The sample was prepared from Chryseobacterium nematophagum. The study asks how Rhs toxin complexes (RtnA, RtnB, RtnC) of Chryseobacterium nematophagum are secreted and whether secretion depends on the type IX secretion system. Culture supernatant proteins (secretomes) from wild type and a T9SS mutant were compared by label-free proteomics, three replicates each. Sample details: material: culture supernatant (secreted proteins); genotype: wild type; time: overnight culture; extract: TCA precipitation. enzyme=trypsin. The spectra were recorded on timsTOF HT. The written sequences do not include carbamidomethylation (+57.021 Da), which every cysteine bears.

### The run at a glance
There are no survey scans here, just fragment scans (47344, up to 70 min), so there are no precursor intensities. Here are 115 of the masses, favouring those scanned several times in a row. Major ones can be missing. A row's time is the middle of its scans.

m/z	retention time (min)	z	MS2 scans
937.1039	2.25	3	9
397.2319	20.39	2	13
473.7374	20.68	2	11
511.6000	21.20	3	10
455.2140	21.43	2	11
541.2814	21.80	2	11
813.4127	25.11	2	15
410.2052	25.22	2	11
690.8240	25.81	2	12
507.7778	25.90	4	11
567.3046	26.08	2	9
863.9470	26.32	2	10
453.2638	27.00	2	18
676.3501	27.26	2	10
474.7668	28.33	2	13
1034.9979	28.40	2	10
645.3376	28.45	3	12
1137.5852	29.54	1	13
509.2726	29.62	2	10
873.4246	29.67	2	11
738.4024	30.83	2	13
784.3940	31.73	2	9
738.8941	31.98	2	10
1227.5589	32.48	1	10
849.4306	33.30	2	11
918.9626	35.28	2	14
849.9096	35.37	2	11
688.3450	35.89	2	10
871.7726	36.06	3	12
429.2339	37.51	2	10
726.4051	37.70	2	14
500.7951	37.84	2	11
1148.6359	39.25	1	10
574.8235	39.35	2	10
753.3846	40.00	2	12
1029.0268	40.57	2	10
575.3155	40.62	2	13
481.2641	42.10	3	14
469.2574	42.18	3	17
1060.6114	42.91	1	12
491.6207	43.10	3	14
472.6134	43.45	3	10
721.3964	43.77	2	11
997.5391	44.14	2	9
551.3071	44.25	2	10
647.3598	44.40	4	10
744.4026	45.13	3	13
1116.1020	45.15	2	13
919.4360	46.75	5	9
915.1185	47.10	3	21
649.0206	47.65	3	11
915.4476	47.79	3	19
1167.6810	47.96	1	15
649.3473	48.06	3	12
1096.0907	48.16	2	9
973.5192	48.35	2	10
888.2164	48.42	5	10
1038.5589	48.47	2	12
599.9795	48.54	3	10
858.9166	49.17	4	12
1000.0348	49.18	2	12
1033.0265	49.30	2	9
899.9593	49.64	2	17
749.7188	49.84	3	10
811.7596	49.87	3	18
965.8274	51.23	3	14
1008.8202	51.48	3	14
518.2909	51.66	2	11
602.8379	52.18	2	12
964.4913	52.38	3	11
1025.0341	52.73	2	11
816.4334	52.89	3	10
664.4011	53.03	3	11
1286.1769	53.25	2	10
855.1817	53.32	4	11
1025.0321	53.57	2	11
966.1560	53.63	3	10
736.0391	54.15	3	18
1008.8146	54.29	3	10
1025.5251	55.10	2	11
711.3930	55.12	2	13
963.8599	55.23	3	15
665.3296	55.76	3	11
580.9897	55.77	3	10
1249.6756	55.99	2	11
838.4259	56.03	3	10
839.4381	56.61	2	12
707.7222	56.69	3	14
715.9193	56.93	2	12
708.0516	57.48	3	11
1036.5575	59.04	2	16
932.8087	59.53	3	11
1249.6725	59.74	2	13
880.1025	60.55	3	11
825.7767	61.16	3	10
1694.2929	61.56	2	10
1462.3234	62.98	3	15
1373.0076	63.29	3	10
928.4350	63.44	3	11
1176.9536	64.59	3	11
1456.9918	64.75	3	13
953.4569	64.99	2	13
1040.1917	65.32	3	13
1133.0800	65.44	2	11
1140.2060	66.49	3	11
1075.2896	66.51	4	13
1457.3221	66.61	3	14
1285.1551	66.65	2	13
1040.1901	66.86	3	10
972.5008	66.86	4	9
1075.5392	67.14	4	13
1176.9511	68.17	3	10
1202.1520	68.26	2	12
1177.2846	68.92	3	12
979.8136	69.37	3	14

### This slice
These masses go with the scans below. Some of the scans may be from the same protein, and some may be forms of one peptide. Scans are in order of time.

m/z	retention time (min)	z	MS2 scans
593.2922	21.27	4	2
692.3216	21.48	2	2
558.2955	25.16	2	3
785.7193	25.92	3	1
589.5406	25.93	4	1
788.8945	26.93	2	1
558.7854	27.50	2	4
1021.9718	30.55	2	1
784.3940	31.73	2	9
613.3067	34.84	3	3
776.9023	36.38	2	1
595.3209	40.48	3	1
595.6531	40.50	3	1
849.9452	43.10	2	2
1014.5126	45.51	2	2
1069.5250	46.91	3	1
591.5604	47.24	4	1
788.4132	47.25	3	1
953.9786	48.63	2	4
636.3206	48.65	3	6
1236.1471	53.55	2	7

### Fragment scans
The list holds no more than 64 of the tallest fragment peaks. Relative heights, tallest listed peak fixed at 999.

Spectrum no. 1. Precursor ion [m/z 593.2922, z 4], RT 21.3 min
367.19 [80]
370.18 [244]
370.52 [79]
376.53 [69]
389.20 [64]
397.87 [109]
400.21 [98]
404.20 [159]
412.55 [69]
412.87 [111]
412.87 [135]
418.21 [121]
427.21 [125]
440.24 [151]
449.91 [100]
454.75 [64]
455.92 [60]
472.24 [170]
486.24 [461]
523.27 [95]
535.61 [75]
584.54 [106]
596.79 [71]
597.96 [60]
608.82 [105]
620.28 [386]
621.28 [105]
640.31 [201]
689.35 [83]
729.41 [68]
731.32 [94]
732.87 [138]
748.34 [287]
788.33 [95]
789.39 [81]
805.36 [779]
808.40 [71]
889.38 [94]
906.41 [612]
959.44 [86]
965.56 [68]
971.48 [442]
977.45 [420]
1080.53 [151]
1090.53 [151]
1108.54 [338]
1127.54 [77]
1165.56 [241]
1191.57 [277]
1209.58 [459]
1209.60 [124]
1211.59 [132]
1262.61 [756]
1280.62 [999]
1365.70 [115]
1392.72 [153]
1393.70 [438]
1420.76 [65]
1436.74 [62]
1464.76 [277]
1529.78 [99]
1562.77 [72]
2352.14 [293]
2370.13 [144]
Peptide: RREGM(+15.99)EPVHTAIATGQGCEVR - 90%
Explained peaks:
b11: 1280.62
y7: 805.36
y12: 1262.61
y8: 906.41
b8 2+: 486.24
b10: 1209.58
b8: 971.48
b12: 1393.70
y9: 977.45
y5: 620.28
b9: 1108.54
y6: 748.34
b10-H2O: 1191.57
b13: 1464.76
b9 3+: 370.18
a9: 1080.53
y10: 1090.53
b13 2+: 732.87
a12: 1365.70
y7-NH3: 788.33
y8-NH3: 889.38
y6-NH3: 731.32
y9-H2O: 959.44
y15-H2O 2+: 789.39
b10-NH3 2+: 596.79
a13: 1436.74

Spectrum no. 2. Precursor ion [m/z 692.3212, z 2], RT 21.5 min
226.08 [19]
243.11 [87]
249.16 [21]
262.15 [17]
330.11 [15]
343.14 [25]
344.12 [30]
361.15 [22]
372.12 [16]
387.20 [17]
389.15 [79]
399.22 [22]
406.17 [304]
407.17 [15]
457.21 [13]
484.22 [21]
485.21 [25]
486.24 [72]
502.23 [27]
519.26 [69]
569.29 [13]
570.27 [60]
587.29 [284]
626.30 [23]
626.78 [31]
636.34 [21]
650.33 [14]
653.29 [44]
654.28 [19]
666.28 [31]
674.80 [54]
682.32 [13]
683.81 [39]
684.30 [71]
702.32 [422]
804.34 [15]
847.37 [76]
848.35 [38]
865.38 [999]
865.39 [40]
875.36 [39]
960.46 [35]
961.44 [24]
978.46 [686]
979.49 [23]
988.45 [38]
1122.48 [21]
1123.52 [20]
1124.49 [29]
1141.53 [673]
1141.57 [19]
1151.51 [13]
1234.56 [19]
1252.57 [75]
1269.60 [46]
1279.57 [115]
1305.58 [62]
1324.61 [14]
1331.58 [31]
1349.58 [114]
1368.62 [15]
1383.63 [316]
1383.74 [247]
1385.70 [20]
Peptide: NQYLYDTSHSR - 99%
Explained peaks:
y7: 865.38
y8: 978.46
y9: 1141.53
y6: 702.32
prec: 1383.63
b3: 406.17
y5: 587.29
b2: 243.11
b3-NH3: 389.15
y7-H2O: 847.37
y10-NH3: 1252.57
y4: 486.24
y6-H2O: 684.30
b4: 519.26
y5-NH3: 570.27
y10: 1269.60
prec-NH3 2+: 683.81
y7-NH3: 848.35
y8-H2O: 960.46
y10-NH3 2+: 626.78
y9-NH3: 1124.49
b4-NH3: 502.23
y8-NH3: 961.44
y10-H2O 2+: 626.30
y3: 399.22
b9: 1122.48
y9-H2O: 1123.52
b2-NH3: 226.08
y2: 262.15
b5: 682.32

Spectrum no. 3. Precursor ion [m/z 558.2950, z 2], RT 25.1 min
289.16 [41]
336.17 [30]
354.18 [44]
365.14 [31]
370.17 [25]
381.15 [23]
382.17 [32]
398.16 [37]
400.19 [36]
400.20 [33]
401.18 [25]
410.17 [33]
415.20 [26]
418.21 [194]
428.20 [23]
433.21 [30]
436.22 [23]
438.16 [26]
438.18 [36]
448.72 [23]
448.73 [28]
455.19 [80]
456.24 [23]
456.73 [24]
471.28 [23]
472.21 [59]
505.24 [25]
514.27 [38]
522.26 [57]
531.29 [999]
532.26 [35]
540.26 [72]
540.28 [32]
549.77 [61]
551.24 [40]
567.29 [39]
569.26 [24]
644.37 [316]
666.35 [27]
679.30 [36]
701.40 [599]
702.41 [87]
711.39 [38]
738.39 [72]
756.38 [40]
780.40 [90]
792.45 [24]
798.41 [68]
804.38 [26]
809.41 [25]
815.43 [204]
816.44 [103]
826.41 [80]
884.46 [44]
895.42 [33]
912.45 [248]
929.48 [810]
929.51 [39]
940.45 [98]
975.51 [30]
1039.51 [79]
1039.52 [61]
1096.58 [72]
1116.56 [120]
Peptide: SVNNGILENR - 99%
Explained peaks:
y4: 531.29
y8: 929.48
y6: 701.40
y5: 644.37
y8-NH3: 912.45
y7: 815.43
y3: 418.21
b5-NH3: 455.19
y7-NH3: 798.41
b5: 472.21
y2: 289.16
b6-H2O: 567.29
y4-NH3: 514.27
b4-NH3: 398.16
y3-H2O: 400.20
y3-NH3: 401.18
b8-H2O: 809.41
y8-NH3 2+: 456.73
y8-H2O 2+: 456.24

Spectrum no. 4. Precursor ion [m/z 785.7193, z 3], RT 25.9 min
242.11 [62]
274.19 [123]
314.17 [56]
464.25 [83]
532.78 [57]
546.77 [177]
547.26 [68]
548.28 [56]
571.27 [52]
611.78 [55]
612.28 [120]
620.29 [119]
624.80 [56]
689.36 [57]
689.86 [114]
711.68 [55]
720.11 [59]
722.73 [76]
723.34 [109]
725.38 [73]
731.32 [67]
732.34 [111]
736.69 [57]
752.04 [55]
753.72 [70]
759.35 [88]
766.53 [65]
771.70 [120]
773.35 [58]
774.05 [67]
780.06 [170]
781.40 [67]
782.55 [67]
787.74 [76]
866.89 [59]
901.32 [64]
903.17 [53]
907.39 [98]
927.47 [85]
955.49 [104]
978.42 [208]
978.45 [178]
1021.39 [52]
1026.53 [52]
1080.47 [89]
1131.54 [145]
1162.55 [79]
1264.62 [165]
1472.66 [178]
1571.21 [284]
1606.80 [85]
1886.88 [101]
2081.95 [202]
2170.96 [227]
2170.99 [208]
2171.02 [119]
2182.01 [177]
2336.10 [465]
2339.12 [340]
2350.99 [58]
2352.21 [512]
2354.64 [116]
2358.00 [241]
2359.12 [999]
Peptide: RREGMEPVHTAIATGQ(+0.98)GCEVR - 95%
Explained peaks:
y9: 978.42
b19: 2081.95
b9 2+: 546.77
y20-NH3: 2182.01
b11: 1264.62
y2: 274.19
y5: 620.29
b8: 955.49
y8: 907.39
b6: 759.35
b15: 1606.80
y11: 1162.55
y6-H2O: 731.32
b12 2+: 689.36

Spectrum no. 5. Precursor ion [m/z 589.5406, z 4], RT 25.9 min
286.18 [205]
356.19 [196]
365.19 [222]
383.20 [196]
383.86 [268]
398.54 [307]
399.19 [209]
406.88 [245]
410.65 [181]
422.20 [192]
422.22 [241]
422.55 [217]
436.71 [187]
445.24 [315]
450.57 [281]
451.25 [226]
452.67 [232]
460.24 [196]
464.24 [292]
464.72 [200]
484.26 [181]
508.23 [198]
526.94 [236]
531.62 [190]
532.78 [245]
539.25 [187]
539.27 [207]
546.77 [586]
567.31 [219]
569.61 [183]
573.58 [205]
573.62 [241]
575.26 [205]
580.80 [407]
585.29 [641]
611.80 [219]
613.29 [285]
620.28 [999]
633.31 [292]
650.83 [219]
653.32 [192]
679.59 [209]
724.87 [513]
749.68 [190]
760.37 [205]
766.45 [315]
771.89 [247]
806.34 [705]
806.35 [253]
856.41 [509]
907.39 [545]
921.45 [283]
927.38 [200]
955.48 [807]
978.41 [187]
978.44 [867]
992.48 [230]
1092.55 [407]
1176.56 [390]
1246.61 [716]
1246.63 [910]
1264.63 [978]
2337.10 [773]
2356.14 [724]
Same neutral mass as scan 4, in a different charge state and at about the same time. The peaks in common include scan 4's b8, b9 2+, b11, y5, y8 and y9.
Peptide: RREGMEPVHTAIATGQ(+0.98)GCEVR - 85%
Explained peaks:
y5: 620.28
b11: 1264.63
y9: 978.44
b8: 955.48
b11-H2O: 1246.61
prec-NH3 4+: 585.29
b9 2+: 546.77
y8: 907.39
b13 2+: 724.87
b7: 856.41
b9: 1092.55
b10-NH3: 1176.56
b10 3+: 398.54
b5-NH3: 613.29
y7: 806.35
int. TAI: 286.18

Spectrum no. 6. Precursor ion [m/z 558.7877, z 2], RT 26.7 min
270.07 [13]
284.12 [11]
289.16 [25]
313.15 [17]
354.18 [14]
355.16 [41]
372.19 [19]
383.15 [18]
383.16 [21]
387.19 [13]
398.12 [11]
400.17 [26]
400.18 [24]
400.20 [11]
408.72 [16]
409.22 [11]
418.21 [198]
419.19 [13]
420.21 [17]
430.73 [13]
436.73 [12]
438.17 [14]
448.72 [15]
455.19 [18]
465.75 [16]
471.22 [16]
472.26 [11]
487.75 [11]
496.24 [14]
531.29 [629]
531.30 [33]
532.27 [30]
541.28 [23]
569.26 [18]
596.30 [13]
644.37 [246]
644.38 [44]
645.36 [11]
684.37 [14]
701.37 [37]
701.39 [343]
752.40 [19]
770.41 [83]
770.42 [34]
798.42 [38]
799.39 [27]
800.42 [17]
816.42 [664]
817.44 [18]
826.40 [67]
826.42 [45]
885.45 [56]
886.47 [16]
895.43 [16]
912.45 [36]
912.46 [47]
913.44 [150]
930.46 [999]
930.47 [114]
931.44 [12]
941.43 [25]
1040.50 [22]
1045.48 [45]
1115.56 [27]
Relative to scan 3, the neutral mass is about 0.99 Da heavier. Shared peaks include that scan's y2, y3, y4, y5 and y6. Moved by the same mass: scan 3's y7 to 816.42, y8 to 930.46.
Peptide: SVNN(+0.98)GILENR - 99%
Explained peaks:
y8: 930.46
y7: 816.42
y4: 531.29
y6: 701.39
y5: 644.37
y3: 418.21
y8-NH3: 913.44
y7-H2O: 798.42
y8-H2O: 912.45
y7-NH3: 799.39
y2: 289.16
int. NN(+0.98)GI: 400.18
b5-H2O: 455.19
b6-NH3: 569.26
y7 2+: 408.72
y6-NH3: 684.37
y7-NH3 2+: 400.20
b3-NH3: 284.12

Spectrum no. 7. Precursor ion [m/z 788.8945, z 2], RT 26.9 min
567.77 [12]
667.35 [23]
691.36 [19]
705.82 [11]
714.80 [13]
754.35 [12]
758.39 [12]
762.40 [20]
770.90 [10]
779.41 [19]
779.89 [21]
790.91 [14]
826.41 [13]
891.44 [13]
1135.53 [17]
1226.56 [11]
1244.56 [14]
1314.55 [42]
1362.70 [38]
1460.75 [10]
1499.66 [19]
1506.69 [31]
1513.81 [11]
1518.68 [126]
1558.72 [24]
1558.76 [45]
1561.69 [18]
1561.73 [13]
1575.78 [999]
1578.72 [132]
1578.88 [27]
Peptide: NEWGALRN(+0.98)NSTVSK - 25% or NEWGALRNN(+0.98)STVSK - 15%
Explained peaks (top candidate):
y12 2+: 667.35
prec-H2O 2+: 779.89
b11: 1244.56
b11-H2O: 1226.56

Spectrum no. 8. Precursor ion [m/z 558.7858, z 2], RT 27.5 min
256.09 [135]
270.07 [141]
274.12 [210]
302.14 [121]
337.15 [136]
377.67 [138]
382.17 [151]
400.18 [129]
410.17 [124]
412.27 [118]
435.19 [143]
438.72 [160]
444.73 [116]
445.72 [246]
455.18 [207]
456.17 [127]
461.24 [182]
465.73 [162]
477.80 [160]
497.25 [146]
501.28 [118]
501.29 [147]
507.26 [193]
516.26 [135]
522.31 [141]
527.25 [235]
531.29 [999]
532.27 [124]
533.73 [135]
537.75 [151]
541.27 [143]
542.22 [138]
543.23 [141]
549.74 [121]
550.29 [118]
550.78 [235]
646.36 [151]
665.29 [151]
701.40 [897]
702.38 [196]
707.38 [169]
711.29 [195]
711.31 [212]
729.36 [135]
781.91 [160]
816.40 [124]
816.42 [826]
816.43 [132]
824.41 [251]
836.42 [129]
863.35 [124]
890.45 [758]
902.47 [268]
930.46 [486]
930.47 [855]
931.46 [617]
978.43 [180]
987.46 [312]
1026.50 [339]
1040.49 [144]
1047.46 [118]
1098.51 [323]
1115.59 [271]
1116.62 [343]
The same precursor as scan 6. Shared peaks include that scan's y4, y6, y7 and y8.
Peptide: SVNN(+0.98)GILENR - 65%
Explained peaks:
y4: 531.29
y6: 701.40
y7: 816.42
y8: 930.46
b5-H2O: 455.18
y8 2+: 465.73
b5-NH3: 456.17

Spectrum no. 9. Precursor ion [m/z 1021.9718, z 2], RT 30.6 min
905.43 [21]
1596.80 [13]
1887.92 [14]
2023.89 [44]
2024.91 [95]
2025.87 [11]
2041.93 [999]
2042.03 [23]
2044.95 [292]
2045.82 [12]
Peptide: EGMEPVHTAIATGQ(+0.98)GCEVR - 25% or EGMEPVHTAIATGQGCEVR via the M+1 peak - 10%
Explained peaks (top candidate):
y15: 1596.80

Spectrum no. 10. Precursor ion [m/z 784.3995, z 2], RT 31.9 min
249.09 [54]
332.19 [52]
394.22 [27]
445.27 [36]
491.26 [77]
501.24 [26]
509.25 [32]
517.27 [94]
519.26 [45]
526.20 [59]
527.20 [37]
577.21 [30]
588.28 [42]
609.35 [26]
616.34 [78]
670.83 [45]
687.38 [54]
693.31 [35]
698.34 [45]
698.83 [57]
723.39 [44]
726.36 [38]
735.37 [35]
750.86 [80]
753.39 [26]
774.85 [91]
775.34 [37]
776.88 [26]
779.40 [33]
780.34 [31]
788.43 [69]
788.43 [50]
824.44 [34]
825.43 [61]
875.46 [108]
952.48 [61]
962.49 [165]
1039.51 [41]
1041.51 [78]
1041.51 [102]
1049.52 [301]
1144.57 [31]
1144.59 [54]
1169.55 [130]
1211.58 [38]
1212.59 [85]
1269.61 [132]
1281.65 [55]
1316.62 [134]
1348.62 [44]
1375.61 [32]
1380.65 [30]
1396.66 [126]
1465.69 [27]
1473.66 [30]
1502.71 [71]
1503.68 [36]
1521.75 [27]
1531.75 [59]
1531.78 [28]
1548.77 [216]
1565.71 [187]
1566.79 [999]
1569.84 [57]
Peptide: GLGAGYSSSTAVDNIR - 90%
Explained peaks:
y10: 1049.52
y9: 962.49
y12: 1269.61
y8: 875.46
y4: 517.27
y11: 1212.59
y5: 616.34
a6: 491.26
y7: 788.43
y6: 687.38
y13 2+: 670.83
b6: 519.26
b7-H2O: 588.28
b8: 693.31
y14-NH3: 1380.65
b6-H2O: 501.24

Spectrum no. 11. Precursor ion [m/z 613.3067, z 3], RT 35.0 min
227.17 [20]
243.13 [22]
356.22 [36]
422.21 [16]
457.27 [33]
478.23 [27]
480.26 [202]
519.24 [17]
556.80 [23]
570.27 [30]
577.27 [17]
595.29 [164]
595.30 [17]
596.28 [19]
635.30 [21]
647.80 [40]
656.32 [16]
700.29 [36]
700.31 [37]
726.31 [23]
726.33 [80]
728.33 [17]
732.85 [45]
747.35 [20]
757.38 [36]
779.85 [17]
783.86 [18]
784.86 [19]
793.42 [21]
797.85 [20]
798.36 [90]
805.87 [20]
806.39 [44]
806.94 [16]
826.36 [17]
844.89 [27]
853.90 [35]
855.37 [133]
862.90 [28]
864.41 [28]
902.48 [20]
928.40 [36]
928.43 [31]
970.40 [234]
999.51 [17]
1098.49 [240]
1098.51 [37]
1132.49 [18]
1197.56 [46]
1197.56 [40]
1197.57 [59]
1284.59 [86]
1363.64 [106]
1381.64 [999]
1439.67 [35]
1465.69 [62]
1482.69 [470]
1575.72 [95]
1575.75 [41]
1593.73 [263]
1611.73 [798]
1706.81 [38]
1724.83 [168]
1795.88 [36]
Peptide: unassigned

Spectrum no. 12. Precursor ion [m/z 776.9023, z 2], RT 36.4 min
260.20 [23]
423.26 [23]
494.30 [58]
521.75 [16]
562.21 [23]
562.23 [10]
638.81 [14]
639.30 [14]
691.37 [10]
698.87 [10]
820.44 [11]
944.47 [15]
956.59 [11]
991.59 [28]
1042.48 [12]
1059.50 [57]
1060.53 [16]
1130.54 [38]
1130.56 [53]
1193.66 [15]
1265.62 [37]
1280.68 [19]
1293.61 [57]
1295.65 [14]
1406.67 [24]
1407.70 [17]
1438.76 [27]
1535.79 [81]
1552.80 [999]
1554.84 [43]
Peptide: NGTSSDLRIDAYLK - 99%
Explained peaks:
prec: 1552.80
y4: 494.30
b10: 1059.50
b12: 1293.61
b11: 1130.54
y8: 991.59
y13: 1438.76
b13: 1406.67
b6: 562.21
y2: 260.20
y3: 423.26
y11: 1280.68
b10-NH3 2+: 521.75
b9: 944.47
y10: 1193.66
b10-NH3: 1042.48
y12 2+: 691.37

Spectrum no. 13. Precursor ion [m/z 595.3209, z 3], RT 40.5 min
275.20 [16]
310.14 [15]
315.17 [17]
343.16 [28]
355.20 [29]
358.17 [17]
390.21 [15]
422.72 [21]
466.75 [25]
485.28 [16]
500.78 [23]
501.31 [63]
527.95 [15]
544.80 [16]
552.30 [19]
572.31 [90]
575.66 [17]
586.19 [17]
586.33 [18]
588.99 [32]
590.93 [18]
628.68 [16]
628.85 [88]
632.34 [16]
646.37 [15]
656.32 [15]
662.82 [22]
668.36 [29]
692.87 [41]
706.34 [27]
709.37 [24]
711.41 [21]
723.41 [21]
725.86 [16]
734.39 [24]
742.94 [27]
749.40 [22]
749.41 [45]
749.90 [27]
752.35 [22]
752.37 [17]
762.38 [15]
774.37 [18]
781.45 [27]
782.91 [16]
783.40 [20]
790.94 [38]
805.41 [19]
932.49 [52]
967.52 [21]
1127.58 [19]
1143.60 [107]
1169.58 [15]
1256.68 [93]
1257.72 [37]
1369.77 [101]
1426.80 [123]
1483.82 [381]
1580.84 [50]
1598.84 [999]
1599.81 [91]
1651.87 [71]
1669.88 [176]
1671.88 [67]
Peptide: SVNGGLLGSGWRPTNIR - 90%
Explained peaks:
y14: 1483.82
y13: 1426.80
y10: 1143.60
y12: 1369.77
y10 2+: 572.31
y11 2+: 628.85
y15-NH3: 1580.84
int. LGSG: 315.17
y4-H2O: 485.28
b13-H2O 2+: 632.34

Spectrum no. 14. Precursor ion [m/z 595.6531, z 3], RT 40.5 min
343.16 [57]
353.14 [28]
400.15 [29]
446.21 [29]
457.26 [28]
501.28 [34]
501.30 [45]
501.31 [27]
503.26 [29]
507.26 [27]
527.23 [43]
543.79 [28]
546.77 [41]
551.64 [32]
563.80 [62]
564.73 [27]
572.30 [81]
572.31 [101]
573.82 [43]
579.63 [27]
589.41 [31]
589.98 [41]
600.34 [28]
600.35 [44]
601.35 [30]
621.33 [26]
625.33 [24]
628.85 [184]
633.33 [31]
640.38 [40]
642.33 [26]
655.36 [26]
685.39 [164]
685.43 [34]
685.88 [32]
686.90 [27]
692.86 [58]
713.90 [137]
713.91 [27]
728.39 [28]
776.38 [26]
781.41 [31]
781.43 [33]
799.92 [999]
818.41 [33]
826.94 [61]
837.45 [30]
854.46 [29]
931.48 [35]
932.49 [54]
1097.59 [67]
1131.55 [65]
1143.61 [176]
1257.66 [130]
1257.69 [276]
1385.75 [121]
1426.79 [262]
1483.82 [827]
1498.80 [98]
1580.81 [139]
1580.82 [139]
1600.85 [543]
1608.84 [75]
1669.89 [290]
Against scan 13, this peptide measures about 1.00 Da heavier. Recurring here: that scan's y10, y10 2+, y11 2+, y13 and y14.
Peptide: SVN(+0.98)GGLLGSGWRPTNIR - 90%
Explained peaks:
y15 2+: 799.92
y14: 1483.82
y13: 1426.79
y11 2+: 628.85
y10: 1143.61
y12 2+: 685.39
y15-H2O: 1580.82
y13 2+: 713.90
y10 2+: 572.31
int. N(+0.98)GGL: 343.16
y5: 600.35
prec-NH3 3+: 589.98
b13-NH3 2+: 633.33
y9 2+: 543.79

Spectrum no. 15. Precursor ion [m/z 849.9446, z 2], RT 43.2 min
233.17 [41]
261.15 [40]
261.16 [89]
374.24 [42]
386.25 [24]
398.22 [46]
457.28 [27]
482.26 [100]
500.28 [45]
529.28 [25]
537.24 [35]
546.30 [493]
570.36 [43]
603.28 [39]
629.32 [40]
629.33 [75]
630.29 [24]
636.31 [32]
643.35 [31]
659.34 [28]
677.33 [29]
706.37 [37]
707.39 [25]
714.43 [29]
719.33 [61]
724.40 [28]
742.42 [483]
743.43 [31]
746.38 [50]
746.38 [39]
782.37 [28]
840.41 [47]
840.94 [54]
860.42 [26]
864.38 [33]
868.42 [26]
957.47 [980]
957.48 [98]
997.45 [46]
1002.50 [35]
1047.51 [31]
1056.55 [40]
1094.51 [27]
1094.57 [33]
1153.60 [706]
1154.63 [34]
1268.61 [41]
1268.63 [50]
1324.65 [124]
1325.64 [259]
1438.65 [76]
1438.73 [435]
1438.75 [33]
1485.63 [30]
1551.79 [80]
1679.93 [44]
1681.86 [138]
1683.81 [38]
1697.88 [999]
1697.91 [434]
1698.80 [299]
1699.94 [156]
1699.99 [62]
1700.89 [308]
Peptide: FLLGDPVPNSNQEIR - 99%
Explained peaks:
y8: 957.47
y10: 1153.60
b5: 546.30
b7: 742.42
y13: 1438.73
y12: 1325.64
b2: 261.16
y14: 1551.79
prec-H2O 2+: 840.94
y6: 746.38
y11: 1268.63
b3: 374.24
a2: 233.17
y9: 1056.55
b6: 643.35
y5: 659.34
b7-H2O: 724.40
y7: 860.42

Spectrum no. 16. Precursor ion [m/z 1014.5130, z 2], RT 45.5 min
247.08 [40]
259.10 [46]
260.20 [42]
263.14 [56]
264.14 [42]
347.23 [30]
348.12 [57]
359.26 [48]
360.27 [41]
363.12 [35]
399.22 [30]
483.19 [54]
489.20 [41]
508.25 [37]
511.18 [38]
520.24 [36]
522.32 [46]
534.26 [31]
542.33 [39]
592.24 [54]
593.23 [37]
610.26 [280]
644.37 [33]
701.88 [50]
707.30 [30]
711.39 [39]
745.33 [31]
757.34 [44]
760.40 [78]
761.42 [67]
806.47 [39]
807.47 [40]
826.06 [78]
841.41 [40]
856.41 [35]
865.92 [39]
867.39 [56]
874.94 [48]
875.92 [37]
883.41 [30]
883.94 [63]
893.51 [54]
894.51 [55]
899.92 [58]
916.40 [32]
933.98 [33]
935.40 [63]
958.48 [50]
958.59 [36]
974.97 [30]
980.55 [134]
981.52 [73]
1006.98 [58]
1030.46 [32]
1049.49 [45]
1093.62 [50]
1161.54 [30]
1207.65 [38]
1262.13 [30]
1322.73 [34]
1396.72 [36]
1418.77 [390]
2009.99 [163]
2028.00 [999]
Peptide: YVMDTPNNLSSGNLYVLK - 99%
Explained peaks:
prec: 2028.00
y13: 1418.77
b5: 610.26
y9: 980.55
y14 2+: 760.40
b8: 935.40
int. MDT: 348.12
b2: 263.14
b5-H2O: 592.24
y8: 893.51
y10: 1093.62
y3: 359.26
y16-NH3 2+: 874.94
int. SGN: 259.10
y4: 522.32
y2: 260.20
y7 iso1: 807.47
y7: 806.47
y11: 1207.65
b9-H2O: 1030.46
b6: 707.30

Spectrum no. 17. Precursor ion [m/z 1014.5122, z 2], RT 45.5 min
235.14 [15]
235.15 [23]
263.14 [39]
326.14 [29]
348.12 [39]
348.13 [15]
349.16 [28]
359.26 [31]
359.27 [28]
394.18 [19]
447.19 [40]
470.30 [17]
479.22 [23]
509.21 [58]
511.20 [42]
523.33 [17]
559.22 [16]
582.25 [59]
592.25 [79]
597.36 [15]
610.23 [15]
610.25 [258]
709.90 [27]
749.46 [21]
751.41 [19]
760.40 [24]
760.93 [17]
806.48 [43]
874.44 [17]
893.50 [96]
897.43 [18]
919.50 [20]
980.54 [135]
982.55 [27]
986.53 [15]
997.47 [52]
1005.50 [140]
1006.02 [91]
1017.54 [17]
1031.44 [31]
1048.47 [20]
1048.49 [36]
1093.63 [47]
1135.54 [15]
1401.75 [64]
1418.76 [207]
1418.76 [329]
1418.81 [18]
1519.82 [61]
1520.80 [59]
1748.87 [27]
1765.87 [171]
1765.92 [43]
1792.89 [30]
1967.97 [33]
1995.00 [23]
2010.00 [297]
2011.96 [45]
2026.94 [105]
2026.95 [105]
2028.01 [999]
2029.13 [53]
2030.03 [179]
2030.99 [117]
Same precursor as scan 16 and at about the same time. The peaks in common include scan 16's b5, y3, y7, y8, y9, y10, y13 and y14 2+.
Peptide: YVMDTPNNLSSGNLYVLK - 99%
Explained peaks:
prec: 2028.01
y13: 1418.76
b5: 610.25
y16: 1765.87
prec-H2O 2+: 1005.50
y9: 980.54
y8: 893.50
b5-H2O: 592.25
y13-NH3: 1401.75
y14: 1519.82
b4: 509.21
y10: 1093.63
y7: 806.48
int. VMDT: 447.19
b2: 263.14
b9-NH3: 1031.44
y3: 359.26
int. PNN: 326.14
y16-NH3: 1748.87
y14 2+: 760.40
a2: 235.15
y6: 749.46
b9: 1048.47
y14-H2O 2+: 751.41
b3: 394.18
y16-H2O 2+: 874.44

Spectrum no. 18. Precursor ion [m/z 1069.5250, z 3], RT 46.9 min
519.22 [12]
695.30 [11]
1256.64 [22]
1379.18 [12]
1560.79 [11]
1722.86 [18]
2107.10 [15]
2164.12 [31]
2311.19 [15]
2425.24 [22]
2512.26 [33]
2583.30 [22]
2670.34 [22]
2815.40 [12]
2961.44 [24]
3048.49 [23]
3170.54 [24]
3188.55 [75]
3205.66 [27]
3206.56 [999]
Peptide: TGSFGSSASNFGSALIYTCGNNKITLPATGGR - 90%
Explained peaks:
prec: 3206.56
y24: 2512.26
y21: 2164.12
y29: 2961.44
y30: 3048.49
y24 2+: 1256.64
y25: 2583.30
y26: 2670.34
y23: 2425.24
y16: 1722.86
y20: 2107.10
y22: 2311.19
y27 2+: 1379.18
b6-H2O: 519.22
b8: 695.30

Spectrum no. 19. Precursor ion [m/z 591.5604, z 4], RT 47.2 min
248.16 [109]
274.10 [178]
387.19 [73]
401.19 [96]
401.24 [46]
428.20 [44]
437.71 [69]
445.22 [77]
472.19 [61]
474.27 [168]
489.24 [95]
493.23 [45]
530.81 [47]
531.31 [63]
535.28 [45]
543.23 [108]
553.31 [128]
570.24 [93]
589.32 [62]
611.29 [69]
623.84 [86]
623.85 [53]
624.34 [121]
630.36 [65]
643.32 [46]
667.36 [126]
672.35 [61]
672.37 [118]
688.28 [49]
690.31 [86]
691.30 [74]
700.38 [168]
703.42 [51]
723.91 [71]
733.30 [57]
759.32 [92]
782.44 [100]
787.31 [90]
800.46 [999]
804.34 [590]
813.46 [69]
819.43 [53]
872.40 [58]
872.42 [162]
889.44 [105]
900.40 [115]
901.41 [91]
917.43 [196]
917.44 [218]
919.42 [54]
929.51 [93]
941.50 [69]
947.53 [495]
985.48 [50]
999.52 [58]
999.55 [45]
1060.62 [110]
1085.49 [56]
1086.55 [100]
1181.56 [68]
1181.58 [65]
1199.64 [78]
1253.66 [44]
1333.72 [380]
Peptide: AYGHNFNLLSGEIFPARLDTK - 99%
Explained peaks:
y7: 800.46
b7: 804.34
y8: 947.53
y12: 1333.72
b8: 917.43
int. SGE: 274.10
y8 2+: 474.27
int. PARLD: 553.31
y12 2+: 667.36
y11 2+ iso1: 624.34
b8-NH3: 900.40
y9: 1060.62
y2: 248.16
b5: 543.23
a8: 889.44
y7-H2O: 782.44
y8-H2O: 929.51
b8-NH3 iso1: 901.41
b7-NH3: 787.31
y11 2+: 623.84
b6: 690.31
int. LSGE: 387.19
y13 2+: 723.91
int. YGHN: 472.19
y6: 703.42
y9 2+: 530.81

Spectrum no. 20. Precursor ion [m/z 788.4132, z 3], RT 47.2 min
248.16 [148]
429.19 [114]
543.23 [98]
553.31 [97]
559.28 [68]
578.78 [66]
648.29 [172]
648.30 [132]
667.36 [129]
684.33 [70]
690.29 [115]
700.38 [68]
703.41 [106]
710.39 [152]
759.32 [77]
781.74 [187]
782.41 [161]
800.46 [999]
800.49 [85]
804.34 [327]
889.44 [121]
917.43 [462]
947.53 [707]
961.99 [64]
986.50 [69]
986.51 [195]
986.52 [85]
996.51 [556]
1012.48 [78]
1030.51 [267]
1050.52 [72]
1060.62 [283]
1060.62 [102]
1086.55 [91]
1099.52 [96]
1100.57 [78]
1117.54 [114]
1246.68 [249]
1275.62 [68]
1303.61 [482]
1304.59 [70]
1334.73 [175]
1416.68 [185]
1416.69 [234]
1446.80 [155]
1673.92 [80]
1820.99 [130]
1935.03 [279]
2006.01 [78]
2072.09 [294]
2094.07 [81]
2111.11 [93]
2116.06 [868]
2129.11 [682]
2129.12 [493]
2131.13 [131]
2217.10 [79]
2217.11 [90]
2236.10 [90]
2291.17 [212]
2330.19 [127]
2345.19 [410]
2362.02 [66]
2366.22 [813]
Same neutral mass as scan 19, in a different charge state and at about the same time. Shared peaks include that scan's b7, b8, y2, y6, y7, y8, y9 and y12 2+.
Peptide: AYGHNFNLLSGEIFPARLDTK - 99%
Explained peaks:
y7: 800.46
b19: 2116.06
y8: 947.53
y19: 2129.11
b12: 1303.61
b8: 917.43
b7: 804.34
y18: 2072.09
y9: 1060.62
y17: 1935.03
b9: 1030.51
y11: 1246.68
b13: 1416.69
prec-H2O 3+: 782.41
y13: 1446.80
y2: 248.16
y16: 1820.99
y12 2+: 667.36
b4: 429.19
b10: 1117.54
y6: 703.41
b5: 543.23
int. PARLD: 553.31
y19-H2O: 2111.11
b20: 2217.11
y15: 1673.92
b10 2+: 559.28
a12: 1275.62
b11-H2O 2+: 578.78

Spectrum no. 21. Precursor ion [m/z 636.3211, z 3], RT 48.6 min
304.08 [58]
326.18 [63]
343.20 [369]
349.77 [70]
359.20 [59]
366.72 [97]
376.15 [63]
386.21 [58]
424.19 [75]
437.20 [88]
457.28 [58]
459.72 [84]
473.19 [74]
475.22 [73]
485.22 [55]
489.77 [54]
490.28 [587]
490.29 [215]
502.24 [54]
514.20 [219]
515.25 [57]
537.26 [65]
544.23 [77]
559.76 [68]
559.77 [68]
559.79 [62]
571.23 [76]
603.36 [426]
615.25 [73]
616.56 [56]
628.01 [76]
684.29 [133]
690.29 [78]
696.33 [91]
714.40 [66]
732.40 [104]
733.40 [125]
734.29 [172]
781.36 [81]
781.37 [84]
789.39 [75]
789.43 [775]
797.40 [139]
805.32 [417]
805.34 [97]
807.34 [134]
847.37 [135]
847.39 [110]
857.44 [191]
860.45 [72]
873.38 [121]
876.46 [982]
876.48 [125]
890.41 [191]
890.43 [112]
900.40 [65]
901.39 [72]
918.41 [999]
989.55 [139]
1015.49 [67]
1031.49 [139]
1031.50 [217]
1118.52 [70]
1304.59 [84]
Peptide: AYGHNFN(+0.98)LLSGEIFPAR - 80% or AYGHN(+0.98)FNLLSGEIFPAR - 15%
Explained peaks (top candidate):
b8: 918.41
y8: 876.46
y7: 789.43
y4: 490.28
y5: 603.36
b7: 805.32
y3: 343.20
b9: 1031.50
a8: 890.41
y9: 989.55
y6: 732.40
b8 2+: 459.72
b12: 1304.59
b6: 690.29
b8-NH3: 901.39
b10: 1118.52
b10 2+: 559.77
y6-H2O: 714.40
b8-H2O: 900.40
y3-NH3: 326.18
y7-H2O 2+: 386.21

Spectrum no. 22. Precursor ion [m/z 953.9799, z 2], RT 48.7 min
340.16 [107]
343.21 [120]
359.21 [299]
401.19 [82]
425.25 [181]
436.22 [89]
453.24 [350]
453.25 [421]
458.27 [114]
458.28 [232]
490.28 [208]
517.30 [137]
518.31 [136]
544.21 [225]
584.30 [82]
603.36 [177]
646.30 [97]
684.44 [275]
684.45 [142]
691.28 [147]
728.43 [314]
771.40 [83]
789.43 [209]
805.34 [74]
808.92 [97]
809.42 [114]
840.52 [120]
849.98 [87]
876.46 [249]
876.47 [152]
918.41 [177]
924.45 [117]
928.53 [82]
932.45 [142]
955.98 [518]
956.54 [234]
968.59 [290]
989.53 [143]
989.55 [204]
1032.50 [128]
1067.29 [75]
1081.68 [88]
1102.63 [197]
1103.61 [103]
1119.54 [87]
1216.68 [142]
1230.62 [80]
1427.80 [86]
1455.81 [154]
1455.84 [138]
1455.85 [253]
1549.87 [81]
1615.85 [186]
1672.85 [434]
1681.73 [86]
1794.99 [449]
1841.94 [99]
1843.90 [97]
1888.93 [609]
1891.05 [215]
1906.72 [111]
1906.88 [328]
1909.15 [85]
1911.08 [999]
Peptide: AYGHN(+0.98)FNLLSGEIFPAR - 95%
Explained peaks:
y15: 1672.85
y8: 876.46
b5: 544.21
y7: 789.43
y4: 490.28
y9: 989.55
y10: 1102.63
y14: 1615.85
b8: 918.41
y5: 603.36
b6: 691.28
y11: 1216.68
y3: 343.21
y7-H2O: 771.40
b7: 805.34

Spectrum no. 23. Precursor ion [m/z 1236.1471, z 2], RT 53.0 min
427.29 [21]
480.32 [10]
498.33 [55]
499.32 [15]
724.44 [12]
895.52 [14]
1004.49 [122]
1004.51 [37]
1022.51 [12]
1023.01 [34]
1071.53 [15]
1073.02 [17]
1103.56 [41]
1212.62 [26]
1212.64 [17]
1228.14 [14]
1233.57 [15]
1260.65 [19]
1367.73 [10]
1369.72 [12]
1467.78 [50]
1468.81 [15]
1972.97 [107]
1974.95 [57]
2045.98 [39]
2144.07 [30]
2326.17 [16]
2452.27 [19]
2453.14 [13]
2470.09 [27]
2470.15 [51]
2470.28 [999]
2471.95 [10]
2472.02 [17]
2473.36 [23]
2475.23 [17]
Peptide: not identified

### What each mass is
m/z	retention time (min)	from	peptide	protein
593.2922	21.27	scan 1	RREGM(+15.99)EPVHTAIATGQGCEVR	CHAP domain-containing protein (A0A3M7L8V7)
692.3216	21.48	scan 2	NQYLYDTSHSR	CHAP domain-containing protein (A0A3M7L8V7)
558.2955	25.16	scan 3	SVNNGILENR	Fibrobacter succinogenes major paralogous domain-containing protein (A0A3M7LB12)
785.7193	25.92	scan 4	RREGMEPVHTAIATGQ(+0.98)GCEVR	CHAP domain-containing protein (A0A3M7L8V7)
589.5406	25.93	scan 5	RREGMEPVHTAIATGQ(+0.98)GCEVR	CHAP domain-containing protein (A0A3M7L8V7)
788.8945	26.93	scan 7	NEWGALRN(+0.98)NSTVSK (only a guess)	Fibrobacter succinogenes major paralogous domain-containing protein (A0A3M7LB12), if the peptide is right
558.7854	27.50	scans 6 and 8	SVNN(+0.98)GILENR	Fibrobacter succinogenes major paralogous domain-containing protein (A0A3M7LB12)
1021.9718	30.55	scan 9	EGMEPVHTAIATGQ(+0.98)GCEVR (only a guess)	CHAP domain-containing protein (A0A3M7L8V7), if the peptide is right
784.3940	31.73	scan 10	GLGAGYSSSTAVDNIR	Fibrobacter succinogenes major paralogous domain-containing protein (A0A3M7LB12)
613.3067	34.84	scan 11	unassigned	-
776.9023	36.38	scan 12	NGTSSDLRIDAYLK	DUF839 domain-containing protein (A0A3M7LEI0)
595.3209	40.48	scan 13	SVNGGLLGSGWRPTNIR	CHAP domain-containing protein (A0A3M7L8V7)
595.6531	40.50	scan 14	SVN(+0.98)GGLLGSGWRPTNIR	CHAP domain-containing protein (A0A3M7L8V7)
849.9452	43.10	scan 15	FLLGDPVPNSNQEIR	CHAP domain-containing protein (A0A3M7L8V7)
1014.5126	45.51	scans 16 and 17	YVMDTPNNLSSGNLYVLK	DUF839 domain-containing protein (A0A3M7LEI0)
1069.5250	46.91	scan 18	TGSFGSSASNFGSALIYTCGNNKITLPATGGR	Fibrobacter succinogenes major paralogous domain-containing protein (A0A3M7LB12)
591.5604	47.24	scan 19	AYGHNFNLLSGEIFPARLDTK	Fibrobacter succinogenes major paralogous domain-containing protein (A0A3M7LB12)
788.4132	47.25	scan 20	AYGHNFNLLSGEIFPARLDTK	Fibrobacter succinogenes major paralogous domain-containing protein (A0A3M7LB12)
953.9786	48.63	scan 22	AYGHN(+0.98)FNLLSGEIFPAR	Fibrobacter succinogenes major paralogous domain-containing protein (A0A3M7LB12)
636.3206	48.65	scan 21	AYGHNFN(+0.98)LLSGEIFPAR (site uncertain)	Fibrobacter succinogenes major paralogous domain-containing protein (A0A3M7LB12)
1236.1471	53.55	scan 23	unassigned	-

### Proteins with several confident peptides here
- Scans 1, 2, 4, 5, 13, 14 and 15: 4 peptides of CHAP domain-containing protein (D1632_15870, A0A3M7L8V7). These scans cover residues 101-126 and 146-183 of its 219 residues. Scan 9 may belong here too.
- Scans 3, 6, 10, 18, 19, 20, 21 and 22: 5 peptides of Fibrobacter succinogenes major paralogous domain-containing protein (D1632_06130, A0A3M7LB12). These scans cover residues 543-621 of its 632 residues. Scans 7 and 8 may belong here too.
- Scans 12, 16 and 17: 2 peptides of DUF839 domain-containing protein (D1632_10020, A0A3M7LEI0). These scans cover residues 168-181 and 394-411 of its 716 residues.